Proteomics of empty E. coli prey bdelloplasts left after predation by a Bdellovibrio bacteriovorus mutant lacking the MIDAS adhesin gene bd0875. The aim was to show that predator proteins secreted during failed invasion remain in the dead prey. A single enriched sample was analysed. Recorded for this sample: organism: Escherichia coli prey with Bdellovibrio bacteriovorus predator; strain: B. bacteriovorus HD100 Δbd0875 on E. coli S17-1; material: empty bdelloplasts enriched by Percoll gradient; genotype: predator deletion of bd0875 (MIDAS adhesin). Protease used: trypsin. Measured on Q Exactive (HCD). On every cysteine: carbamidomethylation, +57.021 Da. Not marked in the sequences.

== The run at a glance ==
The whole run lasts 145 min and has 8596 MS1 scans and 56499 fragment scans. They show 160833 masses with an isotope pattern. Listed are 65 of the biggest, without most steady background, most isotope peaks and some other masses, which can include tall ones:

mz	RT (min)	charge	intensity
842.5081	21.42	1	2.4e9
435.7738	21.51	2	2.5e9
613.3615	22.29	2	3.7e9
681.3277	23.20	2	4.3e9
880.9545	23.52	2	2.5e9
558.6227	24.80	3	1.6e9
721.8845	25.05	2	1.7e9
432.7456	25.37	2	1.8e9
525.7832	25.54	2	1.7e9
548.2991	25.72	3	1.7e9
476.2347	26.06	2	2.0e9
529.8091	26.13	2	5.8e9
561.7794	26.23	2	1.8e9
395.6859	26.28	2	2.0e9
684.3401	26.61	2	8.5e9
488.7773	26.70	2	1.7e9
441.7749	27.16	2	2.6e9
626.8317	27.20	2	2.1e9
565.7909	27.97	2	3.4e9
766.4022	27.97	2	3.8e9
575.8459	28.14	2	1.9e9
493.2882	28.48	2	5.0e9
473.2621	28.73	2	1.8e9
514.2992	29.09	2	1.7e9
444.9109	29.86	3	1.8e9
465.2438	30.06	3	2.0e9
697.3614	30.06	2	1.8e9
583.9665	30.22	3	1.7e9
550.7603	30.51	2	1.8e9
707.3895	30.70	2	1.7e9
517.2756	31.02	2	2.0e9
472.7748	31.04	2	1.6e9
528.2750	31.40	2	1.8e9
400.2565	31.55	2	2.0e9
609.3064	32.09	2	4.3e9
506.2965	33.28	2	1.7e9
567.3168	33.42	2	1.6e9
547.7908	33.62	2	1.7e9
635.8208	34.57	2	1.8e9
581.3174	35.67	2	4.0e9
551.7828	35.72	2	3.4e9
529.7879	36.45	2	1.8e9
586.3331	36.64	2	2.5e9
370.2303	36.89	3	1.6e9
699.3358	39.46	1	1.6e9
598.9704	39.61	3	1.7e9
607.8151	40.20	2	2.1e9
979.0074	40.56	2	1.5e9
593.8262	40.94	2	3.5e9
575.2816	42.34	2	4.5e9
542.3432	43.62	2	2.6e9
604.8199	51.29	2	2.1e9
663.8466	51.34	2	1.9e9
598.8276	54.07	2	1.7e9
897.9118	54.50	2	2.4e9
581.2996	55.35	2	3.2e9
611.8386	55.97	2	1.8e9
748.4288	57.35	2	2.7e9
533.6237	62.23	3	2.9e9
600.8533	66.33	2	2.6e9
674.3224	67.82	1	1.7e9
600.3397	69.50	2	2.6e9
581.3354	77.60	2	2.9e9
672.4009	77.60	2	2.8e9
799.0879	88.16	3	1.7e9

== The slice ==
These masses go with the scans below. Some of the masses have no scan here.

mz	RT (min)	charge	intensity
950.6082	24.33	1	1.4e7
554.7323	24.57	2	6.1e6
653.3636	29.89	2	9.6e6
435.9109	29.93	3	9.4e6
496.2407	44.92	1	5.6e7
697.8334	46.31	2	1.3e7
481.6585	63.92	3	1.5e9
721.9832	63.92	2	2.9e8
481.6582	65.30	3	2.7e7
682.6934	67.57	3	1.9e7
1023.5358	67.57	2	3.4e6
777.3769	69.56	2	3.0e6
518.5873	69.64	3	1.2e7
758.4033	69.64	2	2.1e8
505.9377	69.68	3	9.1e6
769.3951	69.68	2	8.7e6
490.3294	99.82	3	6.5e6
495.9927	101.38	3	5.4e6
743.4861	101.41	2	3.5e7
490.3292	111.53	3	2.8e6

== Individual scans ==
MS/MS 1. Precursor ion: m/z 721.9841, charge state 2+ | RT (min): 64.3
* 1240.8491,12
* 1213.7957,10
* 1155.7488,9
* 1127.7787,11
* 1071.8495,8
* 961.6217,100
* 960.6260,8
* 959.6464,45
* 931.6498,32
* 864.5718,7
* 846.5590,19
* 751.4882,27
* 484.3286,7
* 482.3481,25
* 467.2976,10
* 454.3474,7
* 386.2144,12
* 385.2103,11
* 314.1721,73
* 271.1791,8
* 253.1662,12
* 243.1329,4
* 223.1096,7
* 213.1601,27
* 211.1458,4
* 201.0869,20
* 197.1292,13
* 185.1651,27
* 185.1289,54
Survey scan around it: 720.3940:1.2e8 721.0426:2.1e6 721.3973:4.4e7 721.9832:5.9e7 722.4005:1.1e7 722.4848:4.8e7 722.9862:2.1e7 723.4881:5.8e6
Best candidate: IVIRPLPGLPVIR
Confidence in the match: firm
Alternative assignments: none in contention
Fragment matches:
185.1651	a2
197.1292	int(PV)
211.1458	int(PL)
213.1601	b2
271.1791	y2-NH3
467.2976	y4-NH3
482.3481	b4
484.3286	y4
751.4882	y7
846.5590	b8
864.5718	y8
931.6498	a9
959.6464	b9
961.6217	y9
1213.7957	y11-NH3

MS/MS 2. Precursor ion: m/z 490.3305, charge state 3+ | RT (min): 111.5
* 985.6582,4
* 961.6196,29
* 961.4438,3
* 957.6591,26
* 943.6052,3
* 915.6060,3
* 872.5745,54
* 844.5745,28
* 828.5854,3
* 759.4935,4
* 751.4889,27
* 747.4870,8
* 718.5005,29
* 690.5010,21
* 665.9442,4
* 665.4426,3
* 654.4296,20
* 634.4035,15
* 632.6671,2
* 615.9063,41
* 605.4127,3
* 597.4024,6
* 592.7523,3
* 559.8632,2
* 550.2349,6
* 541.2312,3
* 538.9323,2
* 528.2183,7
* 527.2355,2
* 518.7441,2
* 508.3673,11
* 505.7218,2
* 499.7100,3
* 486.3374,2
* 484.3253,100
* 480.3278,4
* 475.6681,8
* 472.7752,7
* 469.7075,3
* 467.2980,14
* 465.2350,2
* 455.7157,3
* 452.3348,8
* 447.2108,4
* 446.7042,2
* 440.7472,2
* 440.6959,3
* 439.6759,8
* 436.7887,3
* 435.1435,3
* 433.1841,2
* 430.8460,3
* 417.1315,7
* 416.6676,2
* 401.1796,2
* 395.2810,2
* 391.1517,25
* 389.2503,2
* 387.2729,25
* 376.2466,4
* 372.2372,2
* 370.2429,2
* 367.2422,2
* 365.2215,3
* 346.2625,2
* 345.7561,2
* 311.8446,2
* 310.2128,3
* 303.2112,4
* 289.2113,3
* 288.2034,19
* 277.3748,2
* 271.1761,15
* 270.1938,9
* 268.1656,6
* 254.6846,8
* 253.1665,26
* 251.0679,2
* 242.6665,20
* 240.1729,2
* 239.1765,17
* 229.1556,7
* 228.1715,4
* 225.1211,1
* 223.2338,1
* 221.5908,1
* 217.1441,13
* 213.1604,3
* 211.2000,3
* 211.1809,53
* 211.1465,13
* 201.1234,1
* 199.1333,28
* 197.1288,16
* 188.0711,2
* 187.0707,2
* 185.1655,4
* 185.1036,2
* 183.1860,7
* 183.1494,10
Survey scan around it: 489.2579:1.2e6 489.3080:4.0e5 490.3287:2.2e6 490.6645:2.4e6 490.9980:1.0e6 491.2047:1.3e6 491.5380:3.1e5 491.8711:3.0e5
Against scan 1, the neutral mass is about 26.02 Da heavier. The peaks in common include that scan's y4, y7 and y9. Moved by the same mass: scan 1's b2 to 239.1765, b4 to 508.3673, b8 to 872.5745, b9 to 985.6582.
Best candidate: [+26.0157]-IVIRPLPGLPVIR
Confidence in the match: good
Alternative assignments: none in contention
Fragment matches:
183.1494	int(PL-CO)
185.1655	int(VI-CO)
197.1288	int(PV)
211.1465	int(PL)
211.1809	a2
213.1604	int(VI)
239.1765	b2
242.6665	y4^2
254.6846	b4^2
268.1656	int(LPG)
270.1938	y2-H2O
271.1761	y2-NH3
288.2034	y2
303.2112	b5^2
310.2128	int(LPV)
365.2215	int(PLPG)
370.2429	y3-NH3
376.2466	y7^2
387.2729	y3
436.7887	b8^2
467.2980	y4-NH3
480.3278	int(IRPL)
484.3253	y4
508.3673	b4
605.4127	b5
615.9063	y11^2
654.4296	y6
665.4426	y12^2
665.9442	y12^2 isotope
690.5010	a6
718.5005	b6
751.4889	y7
844.5745	a8
872.5745	b8
957.6591	a9
961.6196	y9
985.6582	b9

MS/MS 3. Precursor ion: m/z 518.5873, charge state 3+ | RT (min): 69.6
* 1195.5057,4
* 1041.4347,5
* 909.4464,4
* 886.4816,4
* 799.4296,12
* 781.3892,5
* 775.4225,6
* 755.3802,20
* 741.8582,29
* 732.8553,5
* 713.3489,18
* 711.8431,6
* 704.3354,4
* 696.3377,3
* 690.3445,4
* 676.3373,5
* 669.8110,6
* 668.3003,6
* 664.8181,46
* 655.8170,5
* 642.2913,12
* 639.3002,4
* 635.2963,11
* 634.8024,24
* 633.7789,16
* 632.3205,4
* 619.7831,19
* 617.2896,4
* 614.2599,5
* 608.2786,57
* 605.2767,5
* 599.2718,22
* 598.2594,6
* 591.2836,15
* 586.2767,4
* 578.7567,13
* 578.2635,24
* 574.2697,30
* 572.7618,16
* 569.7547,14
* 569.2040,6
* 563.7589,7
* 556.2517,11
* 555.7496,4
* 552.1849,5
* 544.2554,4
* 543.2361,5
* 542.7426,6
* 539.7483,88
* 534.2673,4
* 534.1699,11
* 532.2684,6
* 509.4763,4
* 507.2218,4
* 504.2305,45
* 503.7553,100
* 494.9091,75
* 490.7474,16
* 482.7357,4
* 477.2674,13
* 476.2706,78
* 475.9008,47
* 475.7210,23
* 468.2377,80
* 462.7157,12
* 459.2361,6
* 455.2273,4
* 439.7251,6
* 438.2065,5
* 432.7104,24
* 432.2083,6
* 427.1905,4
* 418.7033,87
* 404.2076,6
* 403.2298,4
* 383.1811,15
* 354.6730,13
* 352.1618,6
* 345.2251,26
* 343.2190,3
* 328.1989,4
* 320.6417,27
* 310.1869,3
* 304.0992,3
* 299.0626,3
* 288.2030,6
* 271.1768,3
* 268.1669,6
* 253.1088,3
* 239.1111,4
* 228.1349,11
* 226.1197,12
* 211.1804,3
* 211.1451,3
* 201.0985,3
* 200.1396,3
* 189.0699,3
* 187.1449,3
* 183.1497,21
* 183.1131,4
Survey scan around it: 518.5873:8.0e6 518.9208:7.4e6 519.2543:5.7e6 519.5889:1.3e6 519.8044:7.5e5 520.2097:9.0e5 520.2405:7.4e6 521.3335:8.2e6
Best candidate: AGPLAGYPVVDMGIR plus a calcium ion in place of two protons (+37.947 Da), site not determined
Confidence in the match: good
Alternative assignments: none in contention
Fragment matches:
226.1197	b3
268.1669	int(GPL)
271.1768	y2-NH3
288.2030	y2
328.1989	y3-NH3
345.2251	y3
459.2361	y4-NH3
462.7157	y8^2
475.9008	y13^3
476.2706	y4
494.9091	y14^3
544.2554	y9^2
563.7589	y10-H2O^2
572.7618	y10^2
599.2718	y11-H2O^2
608.2786	y11^2
655.8170	y12-H2O^2
664.8181	y12^2
704.3354	y13-H2O^2
713.3489	y13^2
732.8553	y14-H2O^2
741.8582	y14^2

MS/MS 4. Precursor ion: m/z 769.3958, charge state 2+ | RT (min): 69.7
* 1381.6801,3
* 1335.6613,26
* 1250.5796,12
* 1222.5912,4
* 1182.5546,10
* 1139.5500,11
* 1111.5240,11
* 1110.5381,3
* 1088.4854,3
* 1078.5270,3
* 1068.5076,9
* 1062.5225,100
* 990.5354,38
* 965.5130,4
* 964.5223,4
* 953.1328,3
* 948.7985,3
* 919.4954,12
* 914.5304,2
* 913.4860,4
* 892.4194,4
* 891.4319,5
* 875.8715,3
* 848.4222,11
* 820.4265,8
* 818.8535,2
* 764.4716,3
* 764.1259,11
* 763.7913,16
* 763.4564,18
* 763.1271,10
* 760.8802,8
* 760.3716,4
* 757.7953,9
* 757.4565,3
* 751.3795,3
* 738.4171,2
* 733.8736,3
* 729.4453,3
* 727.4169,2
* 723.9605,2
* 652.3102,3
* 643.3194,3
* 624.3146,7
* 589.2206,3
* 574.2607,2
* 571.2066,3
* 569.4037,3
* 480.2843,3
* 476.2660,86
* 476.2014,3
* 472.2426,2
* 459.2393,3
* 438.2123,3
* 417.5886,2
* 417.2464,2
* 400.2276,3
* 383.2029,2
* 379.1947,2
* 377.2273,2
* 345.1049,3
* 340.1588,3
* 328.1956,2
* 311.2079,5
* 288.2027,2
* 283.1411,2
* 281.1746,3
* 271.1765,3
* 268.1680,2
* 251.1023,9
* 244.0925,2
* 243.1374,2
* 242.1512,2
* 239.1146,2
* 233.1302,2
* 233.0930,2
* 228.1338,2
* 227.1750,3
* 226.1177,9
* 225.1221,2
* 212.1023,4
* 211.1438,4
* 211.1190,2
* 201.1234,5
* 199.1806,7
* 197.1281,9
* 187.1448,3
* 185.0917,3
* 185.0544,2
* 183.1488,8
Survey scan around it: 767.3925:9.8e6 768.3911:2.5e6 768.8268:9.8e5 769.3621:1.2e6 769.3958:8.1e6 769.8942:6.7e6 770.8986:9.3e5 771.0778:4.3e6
Best candidate: no reliable match

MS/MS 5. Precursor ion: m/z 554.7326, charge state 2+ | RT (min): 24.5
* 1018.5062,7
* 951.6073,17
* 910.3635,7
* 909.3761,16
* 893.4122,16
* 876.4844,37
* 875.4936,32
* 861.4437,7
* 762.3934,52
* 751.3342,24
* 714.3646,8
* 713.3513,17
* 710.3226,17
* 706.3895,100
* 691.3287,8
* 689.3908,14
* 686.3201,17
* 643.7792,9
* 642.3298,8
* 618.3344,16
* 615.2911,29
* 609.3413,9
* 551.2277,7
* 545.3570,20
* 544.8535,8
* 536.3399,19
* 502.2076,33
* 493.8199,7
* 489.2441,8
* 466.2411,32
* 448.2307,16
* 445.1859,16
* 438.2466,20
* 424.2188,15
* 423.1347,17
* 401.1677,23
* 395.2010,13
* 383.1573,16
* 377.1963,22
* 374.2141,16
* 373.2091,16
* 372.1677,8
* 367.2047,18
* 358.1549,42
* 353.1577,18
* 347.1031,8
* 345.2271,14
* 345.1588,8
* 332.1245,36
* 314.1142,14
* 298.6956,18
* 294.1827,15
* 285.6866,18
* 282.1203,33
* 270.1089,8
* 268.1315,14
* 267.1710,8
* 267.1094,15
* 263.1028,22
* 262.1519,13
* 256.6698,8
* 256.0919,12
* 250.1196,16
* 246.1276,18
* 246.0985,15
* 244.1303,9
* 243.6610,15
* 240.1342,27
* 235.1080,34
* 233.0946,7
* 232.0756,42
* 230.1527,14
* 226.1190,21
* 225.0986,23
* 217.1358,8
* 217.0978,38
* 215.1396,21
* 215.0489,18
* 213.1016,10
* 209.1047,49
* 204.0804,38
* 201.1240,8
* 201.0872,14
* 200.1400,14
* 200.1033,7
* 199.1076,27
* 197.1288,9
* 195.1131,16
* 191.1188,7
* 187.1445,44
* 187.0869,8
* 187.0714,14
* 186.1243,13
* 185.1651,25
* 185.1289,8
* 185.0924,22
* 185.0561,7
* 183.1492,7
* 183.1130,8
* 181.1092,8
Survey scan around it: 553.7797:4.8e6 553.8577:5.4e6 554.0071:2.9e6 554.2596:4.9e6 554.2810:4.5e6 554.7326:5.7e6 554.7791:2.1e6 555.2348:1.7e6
Best candidate: FDCALGSHAM
Confidence in the match: good
Alternative assignments: none in contention
Fragment matches:
235.1080	a2
263.1028	b2
358.1549	y3
423.1347	b3
445.1859	y4
502.2076	y5
615.2911	y6

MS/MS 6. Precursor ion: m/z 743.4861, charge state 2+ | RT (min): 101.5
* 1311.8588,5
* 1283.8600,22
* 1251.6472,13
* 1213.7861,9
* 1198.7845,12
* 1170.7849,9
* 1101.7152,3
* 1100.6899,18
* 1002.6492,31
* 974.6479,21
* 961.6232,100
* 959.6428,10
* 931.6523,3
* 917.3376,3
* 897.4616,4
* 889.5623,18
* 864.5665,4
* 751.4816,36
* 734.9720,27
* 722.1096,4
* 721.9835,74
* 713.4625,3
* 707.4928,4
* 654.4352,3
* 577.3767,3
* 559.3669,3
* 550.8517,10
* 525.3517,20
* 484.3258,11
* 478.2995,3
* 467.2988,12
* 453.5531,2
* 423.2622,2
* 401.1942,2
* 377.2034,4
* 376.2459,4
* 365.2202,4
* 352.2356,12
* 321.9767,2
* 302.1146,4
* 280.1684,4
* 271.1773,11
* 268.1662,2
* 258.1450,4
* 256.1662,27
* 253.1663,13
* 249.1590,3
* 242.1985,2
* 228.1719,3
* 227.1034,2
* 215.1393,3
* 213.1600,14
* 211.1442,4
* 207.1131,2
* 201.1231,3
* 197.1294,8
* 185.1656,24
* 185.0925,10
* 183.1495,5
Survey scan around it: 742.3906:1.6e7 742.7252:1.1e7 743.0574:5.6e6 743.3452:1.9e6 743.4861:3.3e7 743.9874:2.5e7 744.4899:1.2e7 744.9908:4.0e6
Against scan 1, this peptide measures about 43.00 Da heavier. Shared peaks include that scan's y4, y7, y8 and y9. Shifted by that mass: scan 1's b2 to 256.1662, b4 to 525.3517, b8 to 889.5623, b9 to 1002.6492.
Best candidate: [+43.0058]-IVIRPLPGLPVIR
Confidence in the match: fair
Alternative assignments: none in contention
Fragment matches:
183.1495	int(PL-CO)
185.1656	int(VI-CO)
197.1294	int(PV)
211.1442	int(PL)
213.1600	int(VI)
228.1719	a2
256.1662	b2
268.1662	int(LPG)
271.1773	y2-NH3
365.2202	int(PLPG)
376.2459	y7^2
467.2988	y4-NH3
484.3258	y4
525.3517	b4
550.8517	y10-NH3^2
559.3669	y10^2
577.3767	int(PGLPVI)
654.4352	y6
734.9720	parent-NH3^2
751.4816	y7
864.5665	y8
889.5623	b8
961.6232	y9
974.6479	a9
1002.6492	b9
1100.6899	y10-NH3
1198.7845	b11
1213.7861	y11-NH3
1283.8600	a12
1311.8588	b12

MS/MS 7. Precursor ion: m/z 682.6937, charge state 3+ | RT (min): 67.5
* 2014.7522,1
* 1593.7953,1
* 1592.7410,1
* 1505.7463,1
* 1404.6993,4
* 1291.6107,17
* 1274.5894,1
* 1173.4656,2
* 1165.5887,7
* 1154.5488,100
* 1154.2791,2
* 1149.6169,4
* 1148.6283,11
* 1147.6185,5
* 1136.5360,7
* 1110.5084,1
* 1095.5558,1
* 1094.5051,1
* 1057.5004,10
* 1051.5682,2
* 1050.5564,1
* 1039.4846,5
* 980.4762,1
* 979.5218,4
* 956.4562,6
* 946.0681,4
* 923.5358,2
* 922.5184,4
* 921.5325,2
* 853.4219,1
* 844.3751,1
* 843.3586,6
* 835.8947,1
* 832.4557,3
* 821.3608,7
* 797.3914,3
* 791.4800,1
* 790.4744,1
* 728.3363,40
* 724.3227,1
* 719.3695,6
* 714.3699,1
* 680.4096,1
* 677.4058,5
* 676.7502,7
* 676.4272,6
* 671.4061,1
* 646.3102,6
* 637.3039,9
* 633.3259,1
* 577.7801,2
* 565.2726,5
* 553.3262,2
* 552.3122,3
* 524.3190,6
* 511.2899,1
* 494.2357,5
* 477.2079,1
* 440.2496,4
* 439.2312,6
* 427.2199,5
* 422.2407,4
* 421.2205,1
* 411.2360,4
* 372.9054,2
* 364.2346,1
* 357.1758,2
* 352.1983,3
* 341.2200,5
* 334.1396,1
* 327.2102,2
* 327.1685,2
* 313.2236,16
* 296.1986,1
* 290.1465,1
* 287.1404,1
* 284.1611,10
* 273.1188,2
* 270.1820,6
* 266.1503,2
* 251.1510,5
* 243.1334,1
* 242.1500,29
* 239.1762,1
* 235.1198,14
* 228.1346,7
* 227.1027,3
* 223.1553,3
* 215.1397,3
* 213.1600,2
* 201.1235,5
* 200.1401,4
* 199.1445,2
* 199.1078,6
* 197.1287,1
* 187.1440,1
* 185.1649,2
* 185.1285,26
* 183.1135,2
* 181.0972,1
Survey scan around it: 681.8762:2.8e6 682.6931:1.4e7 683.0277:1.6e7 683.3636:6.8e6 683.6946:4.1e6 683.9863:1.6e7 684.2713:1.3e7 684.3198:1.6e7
Best candidate: LAGVISTIHPTLDYAGFDR
Confidence in the match: firm
Alternative assignments: none in contention
Fragment matches:
181.0972	int(PT-H2O)
183.1135	int(IS-H2O)
185.1285	b2
185.1649	int(VI-CO)
187.1440	int(TI-CO)
197.1287	int(TI-H2O)
199.1078	int(PT)
201.1235	int(IS)
213.1600	int(VI)
215.1397	int(TI)
223.1553	int(IH-CO)
228.1346	int(AGV)
235.1198	int(HP)
242.1500	b3
251.1510	int(IH)
273.1188	y2-NH3
290.1465	y2
313.2236	a4
341.2200	b4
352.1983	int(TIH)
427.2199	int(PTLD)
439.2312	int(STIH)
477.2079	y4-NH3
494.2357	y4
565.2726	y5
577.7801	y10^2
637.3039	y11-H2O^2
646.3102	y11^2
728.3363	y6
843.3586	y7
853.4219	y15^2
956.4562	y8
1039.4846	y9-H2O
1057.5004	y9
1136.5360	y10-H2O
1154.5488	y10
1274.5894	y11-NH3
1291.6107	y11
1404.6993	y12
1505.7463	y13
Probably mixed in: VVADFLSSVGVDR, charge 2, m/z 682.37; its peaks: b2 199.1445, b3 270.1820, y7 719.3695, y8 832.4557, y9 979.5218, y11 1165.5887

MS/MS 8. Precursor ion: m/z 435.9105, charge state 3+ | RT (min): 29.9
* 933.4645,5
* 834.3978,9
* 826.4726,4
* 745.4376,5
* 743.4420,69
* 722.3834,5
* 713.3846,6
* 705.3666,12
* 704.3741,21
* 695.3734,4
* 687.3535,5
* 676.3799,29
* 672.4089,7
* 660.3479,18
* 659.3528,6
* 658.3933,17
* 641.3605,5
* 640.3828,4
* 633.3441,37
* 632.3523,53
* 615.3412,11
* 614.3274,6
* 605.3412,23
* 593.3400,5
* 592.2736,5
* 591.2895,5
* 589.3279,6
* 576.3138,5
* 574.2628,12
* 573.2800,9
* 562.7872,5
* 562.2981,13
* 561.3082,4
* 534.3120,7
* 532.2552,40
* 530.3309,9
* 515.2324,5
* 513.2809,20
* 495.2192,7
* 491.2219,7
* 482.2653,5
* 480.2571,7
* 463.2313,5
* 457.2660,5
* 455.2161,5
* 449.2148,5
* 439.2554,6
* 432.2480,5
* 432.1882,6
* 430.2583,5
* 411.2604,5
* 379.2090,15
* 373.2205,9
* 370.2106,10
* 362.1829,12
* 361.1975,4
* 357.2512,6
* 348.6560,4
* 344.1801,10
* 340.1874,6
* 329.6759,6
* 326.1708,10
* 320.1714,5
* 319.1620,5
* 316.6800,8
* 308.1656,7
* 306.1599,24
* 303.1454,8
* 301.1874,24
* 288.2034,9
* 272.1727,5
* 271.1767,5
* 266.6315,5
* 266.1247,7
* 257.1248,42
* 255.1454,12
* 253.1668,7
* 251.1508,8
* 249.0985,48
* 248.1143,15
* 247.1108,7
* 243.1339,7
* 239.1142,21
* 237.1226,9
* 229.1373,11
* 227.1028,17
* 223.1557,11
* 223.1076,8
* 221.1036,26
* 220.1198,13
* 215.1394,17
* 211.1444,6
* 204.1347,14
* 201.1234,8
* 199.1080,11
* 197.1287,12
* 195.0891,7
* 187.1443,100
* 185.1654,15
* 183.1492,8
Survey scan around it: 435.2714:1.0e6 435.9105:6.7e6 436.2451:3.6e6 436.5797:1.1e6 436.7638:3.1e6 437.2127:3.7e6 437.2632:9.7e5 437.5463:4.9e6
Best candidate: TLQHIETLITH
Confidence in the match: firm
Alternative assignments: none in contention
Fragment matches:
187.1443	a2
197.1287	b2-H2O
215.1394	b2
239.1142	y2-H2O
257.1248	y2
326.1708	b3-NH3
344.1801	int(IET)
370.2106	y3
379.2090	int(LQH)
457.2660	int(IETL)
463.2313	b4-NH3
480.2571	b4
482.2653	y8^2
576.3138	b5-NH3
593.3400	b5
695.3734	y6-H2O
704.3741	b6-H2O
713.3846	y6
722.3834	b6
826.4726	y7

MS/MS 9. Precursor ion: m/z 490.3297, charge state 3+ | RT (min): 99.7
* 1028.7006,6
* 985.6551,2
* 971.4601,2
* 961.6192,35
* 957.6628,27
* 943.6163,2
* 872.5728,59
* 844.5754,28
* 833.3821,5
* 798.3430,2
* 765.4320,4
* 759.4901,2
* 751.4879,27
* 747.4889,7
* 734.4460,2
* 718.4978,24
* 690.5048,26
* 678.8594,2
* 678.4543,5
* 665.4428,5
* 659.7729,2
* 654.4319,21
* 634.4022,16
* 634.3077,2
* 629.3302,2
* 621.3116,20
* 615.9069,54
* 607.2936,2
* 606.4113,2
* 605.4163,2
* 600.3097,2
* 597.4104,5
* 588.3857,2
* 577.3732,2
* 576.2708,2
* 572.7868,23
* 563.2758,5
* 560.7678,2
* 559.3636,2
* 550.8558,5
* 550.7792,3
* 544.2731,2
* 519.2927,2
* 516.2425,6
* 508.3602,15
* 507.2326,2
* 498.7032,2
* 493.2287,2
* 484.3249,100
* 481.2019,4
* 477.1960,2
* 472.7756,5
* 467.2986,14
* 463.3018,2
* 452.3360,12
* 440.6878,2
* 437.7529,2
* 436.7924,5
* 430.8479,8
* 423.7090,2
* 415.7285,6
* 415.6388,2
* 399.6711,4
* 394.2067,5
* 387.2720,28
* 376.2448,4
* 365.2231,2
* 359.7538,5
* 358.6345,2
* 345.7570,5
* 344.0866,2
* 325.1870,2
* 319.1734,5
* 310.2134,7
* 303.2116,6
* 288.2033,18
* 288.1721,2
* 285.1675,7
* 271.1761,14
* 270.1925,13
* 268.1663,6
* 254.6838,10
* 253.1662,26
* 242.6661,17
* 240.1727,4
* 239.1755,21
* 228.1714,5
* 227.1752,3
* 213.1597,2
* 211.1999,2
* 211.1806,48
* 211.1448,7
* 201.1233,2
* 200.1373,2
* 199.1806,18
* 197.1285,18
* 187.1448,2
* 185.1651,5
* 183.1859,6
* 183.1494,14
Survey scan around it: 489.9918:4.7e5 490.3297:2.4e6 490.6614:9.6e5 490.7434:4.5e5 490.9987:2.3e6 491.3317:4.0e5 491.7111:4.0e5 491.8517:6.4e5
Same precursor as scan 2, but 12 min earlier. The peaks in common include scan 2's y4, y4^2, y6, y7, y7^2, y9, y11^2 and y12^2.
Best candidate: [+26.0157]-IVIRPLPGLPVIR
Confidence in the match: good
Alternative assignments: none in contention
Fragment matches:
183.1494	int(PL-CO)
185.1651	int(VI-CO)
197.1285	int(PV)
211.1448	int(PL)
211.1806	a2
213.1597	int(VI)
239.1755	b2
242.6661	y4^2
254.6838	b4^2
268.1663	int(LPG)
270.1925	y2-H2O
271.1761	y2-NH3
288.2033	y2
303.2116	b5^2
310.2134	int(LPV)
359.7538	b6^2
376.2448	y7^2
387.2720	y3
436.7924	b8^2
467.2986	y4-NH3
484.3249	y4
508.3602	b4
550.8558	y10-NH3^2
559.3636	y10^2
577.3732	int(PGLPVI)
588.3857	b5-NH3
597.4104	y5
605.4163	b5
615.9069	y11^2
654.4319	y6
665.4428	y12^2
690.5048	a6
718.4978	b6
751.4879	y7
844.5754	a8
872.5728	b8
957.6628	a9
961.6192	y9
985.6551	b9

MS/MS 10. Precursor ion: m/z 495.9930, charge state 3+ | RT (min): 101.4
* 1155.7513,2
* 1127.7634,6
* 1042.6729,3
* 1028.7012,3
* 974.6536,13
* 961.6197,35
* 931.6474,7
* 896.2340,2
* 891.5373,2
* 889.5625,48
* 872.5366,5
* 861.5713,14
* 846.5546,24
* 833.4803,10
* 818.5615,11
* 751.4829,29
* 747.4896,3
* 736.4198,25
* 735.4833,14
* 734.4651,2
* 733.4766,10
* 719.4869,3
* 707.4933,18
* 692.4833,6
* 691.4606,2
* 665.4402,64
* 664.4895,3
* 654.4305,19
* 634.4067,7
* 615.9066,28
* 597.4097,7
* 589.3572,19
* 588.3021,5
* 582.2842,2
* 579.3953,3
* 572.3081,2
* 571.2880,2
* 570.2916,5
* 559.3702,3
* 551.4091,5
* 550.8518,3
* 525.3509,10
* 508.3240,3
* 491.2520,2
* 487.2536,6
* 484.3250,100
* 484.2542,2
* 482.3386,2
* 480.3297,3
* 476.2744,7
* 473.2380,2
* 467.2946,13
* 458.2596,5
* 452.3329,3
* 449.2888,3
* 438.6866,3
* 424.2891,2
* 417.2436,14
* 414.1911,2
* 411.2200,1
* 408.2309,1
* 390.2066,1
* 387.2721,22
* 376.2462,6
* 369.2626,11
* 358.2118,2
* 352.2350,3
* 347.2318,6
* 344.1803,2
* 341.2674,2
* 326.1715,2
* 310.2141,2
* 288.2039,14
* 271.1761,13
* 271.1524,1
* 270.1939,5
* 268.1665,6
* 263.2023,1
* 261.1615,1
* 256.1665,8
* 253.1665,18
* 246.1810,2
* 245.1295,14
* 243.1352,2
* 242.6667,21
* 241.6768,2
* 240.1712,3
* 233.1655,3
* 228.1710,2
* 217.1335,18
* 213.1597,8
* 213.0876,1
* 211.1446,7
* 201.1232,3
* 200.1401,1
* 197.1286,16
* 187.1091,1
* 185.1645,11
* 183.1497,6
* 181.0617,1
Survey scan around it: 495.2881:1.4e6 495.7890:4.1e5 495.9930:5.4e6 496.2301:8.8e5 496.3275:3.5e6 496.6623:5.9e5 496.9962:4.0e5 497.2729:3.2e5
Against scan 1, the neutral mass is about 43.00 Da heavier. Recurring here: scan 1's y4, y7 and y9. Shifted by that mass: scan 1's b2 to 256.1665, b4 to 525.3509, b8 to 889.5625.
Best candidate: [+43.0058]-IVIRPLPGLPVIR
Confidence in the match: good
Alternative assignments: none in contention
Fragment matches:
183.1497	int(PL-CO)
185.1645	int(VI-CO)
197.1286	int(PV)
211.1446	int(PL)
213.1597	int(VI)
228.1710	a2
242.6667	y4^2
256.1665	b2
268.1665	int(LPG)
270.1939	y2-H2O
271.1761	y2-NH3
288.2039	y2
310.2141	int(LPV)
369.2626	y3-H2O
376.2462	y7^2
387.2721	y3
467.2946	y4-NH3
480.3297	int(IRPL)
484.3250	y4
508.3240	b4-NH3
525.3509	b4
550.8518	y10-NH3^2
559.3702	y10^2
597.4097	y5
615.9066	y11^2
654.4305	y6
665.4402	y12^2
707.4933	a6
735.4833	b6
751.4829	y7
861.5713	a8
872.5366	b8-NH3
889.5625	b8
961.6197	y9

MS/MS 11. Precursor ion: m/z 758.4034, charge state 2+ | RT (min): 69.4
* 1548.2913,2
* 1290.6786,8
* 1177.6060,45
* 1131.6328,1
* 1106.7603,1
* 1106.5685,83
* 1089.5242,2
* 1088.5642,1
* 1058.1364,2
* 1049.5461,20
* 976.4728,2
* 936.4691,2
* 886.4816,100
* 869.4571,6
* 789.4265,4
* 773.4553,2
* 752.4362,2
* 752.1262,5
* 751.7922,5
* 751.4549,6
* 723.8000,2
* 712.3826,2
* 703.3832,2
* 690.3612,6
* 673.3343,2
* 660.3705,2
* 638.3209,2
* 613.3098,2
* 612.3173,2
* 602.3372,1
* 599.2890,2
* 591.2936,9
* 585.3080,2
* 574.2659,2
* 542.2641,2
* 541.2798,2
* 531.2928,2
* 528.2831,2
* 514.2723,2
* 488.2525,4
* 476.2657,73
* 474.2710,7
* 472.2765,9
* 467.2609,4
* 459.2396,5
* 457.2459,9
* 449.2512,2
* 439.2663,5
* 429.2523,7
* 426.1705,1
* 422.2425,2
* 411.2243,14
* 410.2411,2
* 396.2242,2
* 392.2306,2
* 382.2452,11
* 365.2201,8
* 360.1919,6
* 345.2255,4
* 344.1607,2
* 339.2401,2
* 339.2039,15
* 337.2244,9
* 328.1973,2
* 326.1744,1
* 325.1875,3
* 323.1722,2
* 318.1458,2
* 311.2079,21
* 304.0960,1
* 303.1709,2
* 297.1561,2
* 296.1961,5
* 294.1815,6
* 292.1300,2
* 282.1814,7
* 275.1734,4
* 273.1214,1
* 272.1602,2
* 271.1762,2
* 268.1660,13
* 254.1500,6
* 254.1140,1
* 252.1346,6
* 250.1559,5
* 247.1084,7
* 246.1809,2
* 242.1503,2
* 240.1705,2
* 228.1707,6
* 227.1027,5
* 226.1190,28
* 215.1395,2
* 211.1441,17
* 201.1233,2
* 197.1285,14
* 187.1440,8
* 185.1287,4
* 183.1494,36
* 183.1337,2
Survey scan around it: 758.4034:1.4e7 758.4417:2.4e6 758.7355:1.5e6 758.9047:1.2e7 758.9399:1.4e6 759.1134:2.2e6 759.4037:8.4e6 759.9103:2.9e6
Relative to scan 3, this peptide measures about 37.95 Da lighter. The peaks in common include scan 3's b3, y3 and y4.
Best candidate: AGPLAGYPVVDMGIR
Confidence in the match: firm
Alternative assignments: none in contention
Fragment matches:
183.1494	int(PL-CO)
185.1287	int(LA)
197.1285	int(PV)
211.1441	int(PL)
226.1190	b3
242.1503	int(LAG)
268.1660	int(GPL)
271.1762	y2-NH3
282.1814	int(PLA)
292.1300	int(AGY)
296.1961	int(PVV)
304.0960	int(DMG)
311.2079	a4
318.1458	int(GYP)
328.1973	y3-NH3
339.2039	b4
345.2255	y3
360.1919	int(YPV)
382.2452	a5
392.2306	b5-H2O
410.2411	b5
411.2243	int(PVVD)
439.2663	a6
449.2512	b6-H2O
459.2396	y4-NH3
467.2609	b6
476.2657	y4
542.2641	int(PVVDM)
574.2659	y5-NH3
591.2936	y5
599.2890	int(PVVDMG)
612.3173	b7-H2O
673.3343	y6-NH3
690.3612	y6
789.4265	y7
869.4571	y8-NH3
886.4816	y8
1049.5461	y9
1088.5642	y10-H2O
1106.5685	y10
1177.6060	y11
1290.6786	y12

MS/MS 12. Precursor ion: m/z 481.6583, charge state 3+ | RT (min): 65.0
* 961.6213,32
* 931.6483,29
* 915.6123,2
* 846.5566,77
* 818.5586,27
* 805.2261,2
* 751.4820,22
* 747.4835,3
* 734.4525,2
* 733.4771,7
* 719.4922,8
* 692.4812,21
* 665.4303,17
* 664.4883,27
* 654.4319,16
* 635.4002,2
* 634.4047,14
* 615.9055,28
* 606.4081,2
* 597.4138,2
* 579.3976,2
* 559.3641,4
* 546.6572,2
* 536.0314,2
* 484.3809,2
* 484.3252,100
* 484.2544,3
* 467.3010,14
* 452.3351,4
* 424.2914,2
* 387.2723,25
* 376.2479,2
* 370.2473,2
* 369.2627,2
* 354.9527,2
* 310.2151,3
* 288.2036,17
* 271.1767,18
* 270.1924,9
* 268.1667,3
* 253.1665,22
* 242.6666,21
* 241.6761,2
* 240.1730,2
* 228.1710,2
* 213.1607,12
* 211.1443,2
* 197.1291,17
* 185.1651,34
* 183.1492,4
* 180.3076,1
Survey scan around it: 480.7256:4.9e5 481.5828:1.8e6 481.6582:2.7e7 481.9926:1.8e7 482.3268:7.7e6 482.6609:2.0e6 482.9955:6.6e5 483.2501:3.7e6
The same neutral mass as scan 1, at another charge. Recurring here: that scan's b2, b8, y4, y7 and y9.
Best candidate: IVIRPLPGLPVIR
Confidence in the match: firm
Alternative assignments: none in contention
Fragment matches:
183.1492	int(PL-CO)
185.1651	a2
197.1291	int(PV)
211.1443	int(PL)
213.1607	b2
241.6761	b4^2
242.6666	y4^2
268.1667	int(LPG)
270.1924	y2-H2O
271.1767	y2-NH3
288.2036	y2
310.2151	int(LPV)
369.2627	y3-H2O
370.2473	y3-NH3
376.2479	y7^2
387.2723	y3
467.3010	y4-NH3
484.3252	y4
559.3641	y10^2
579.3976	b5
597.4138	y5
615.9055	y11^2
654.4319	y6
664.4883	a6
692.4812	b6
734.4525	y7-NH3
751.4820	y7
818.5586	a8
846.5566	b8
961.6213	y9

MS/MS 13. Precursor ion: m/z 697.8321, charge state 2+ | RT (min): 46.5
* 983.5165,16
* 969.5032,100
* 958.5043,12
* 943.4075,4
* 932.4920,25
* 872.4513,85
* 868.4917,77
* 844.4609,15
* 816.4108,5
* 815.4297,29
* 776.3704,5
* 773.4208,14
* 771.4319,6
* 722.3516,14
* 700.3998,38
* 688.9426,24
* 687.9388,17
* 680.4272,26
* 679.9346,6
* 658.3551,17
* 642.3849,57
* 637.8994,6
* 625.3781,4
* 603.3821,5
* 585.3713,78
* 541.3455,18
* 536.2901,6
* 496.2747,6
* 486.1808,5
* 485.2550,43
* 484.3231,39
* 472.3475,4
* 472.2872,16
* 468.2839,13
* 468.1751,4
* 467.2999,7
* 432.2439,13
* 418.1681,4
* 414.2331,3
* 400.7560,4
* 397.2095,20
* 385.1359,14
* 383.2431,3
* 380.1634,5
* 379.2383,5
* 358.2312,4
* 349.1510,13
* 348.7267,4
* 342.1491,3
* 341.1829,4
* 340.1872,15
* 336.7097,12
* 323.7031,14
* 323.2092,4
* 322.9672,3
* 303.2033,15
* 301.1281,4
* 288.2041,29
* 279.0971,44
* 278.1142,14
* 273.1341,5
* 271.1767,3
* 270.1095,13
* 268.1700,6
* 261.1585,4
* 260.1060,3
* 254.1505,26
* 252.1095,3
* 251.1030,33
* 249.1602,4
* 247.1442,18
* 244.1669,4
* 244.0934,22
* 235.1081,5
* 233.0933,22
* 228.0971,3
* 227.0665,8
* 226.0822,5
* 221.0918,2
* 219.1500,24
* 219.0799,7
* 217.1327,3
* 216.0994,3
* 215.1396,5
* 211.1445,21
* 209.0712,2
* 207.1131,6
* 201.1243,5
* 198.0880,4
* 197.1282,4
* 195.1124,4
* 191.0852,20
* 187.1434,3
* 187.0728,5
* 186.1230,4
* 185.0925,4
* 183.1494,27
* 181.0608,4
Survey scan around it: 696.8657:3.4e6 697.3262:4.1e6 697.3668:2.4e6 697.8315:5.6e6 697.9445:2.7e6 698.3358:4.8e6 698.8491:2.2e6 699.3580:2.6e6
Best candidate: YDFPGDDTPIVR
Confidence in the match: firm
Alternative assignments: none in contention
Fragment matches:
251.1030	a2
270.1095	int(PGD)
279.0971	b2
385.1359	int(PGDD)
467.2999	y4-NH3
484.3231	y4
485.2550	y9^2
486.1808	int(PGDDT)
585.3713	y5
700.3998	y6
815.4297	y7
872.4513	y8
969.5032	y9

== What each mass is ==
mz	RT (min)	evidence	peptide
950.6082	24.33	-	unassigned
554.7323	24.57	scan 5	FDCALGSHAM
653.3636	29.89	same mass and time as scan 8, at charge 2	TLQHIETLITH
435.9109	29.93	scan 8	TLQHIETLITH
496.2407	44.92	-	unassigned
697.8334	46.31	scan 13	YDFPGDDTPIVR
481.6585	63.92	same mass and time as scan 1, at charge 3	IVIRPLPGLPVIR
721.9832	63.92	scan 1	IVIRPLPGLPVIR
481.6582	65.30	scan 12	IVIRPLPGLPVIR
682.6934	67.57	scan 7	LAGVISTIHPTLDYAGFDR
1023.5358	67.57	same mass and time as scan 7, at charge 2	LAGVISTIHPTLDYAGFDR
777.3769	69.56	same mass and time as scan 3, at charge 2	AGPLAGYPVVDMGIR plus a calcium ion in place of two protons (+37.947 Da), site not determined
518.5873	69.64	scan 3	AGPLAGYPVVDMGIR plus a calcium ion in place of two protons (+37.947 Da), site not determined
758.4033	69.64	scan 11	AGPLAGYPVVDMGIR
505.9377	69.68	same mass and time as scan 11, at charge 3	AGPLAGYPVVDMGIR
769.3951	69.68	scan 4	unassigned
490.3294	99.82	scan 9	[+26.0157]-IVIRPLPGLPVIR
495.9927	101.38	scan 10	[+43.0058]-IVIRPLPGLPVIR
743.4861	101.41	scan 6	[+43.0058]-IVIRPLPGLPVIR (uncertain)
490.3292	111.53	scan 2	[+26.0157]-IVIRPLPGLPVIR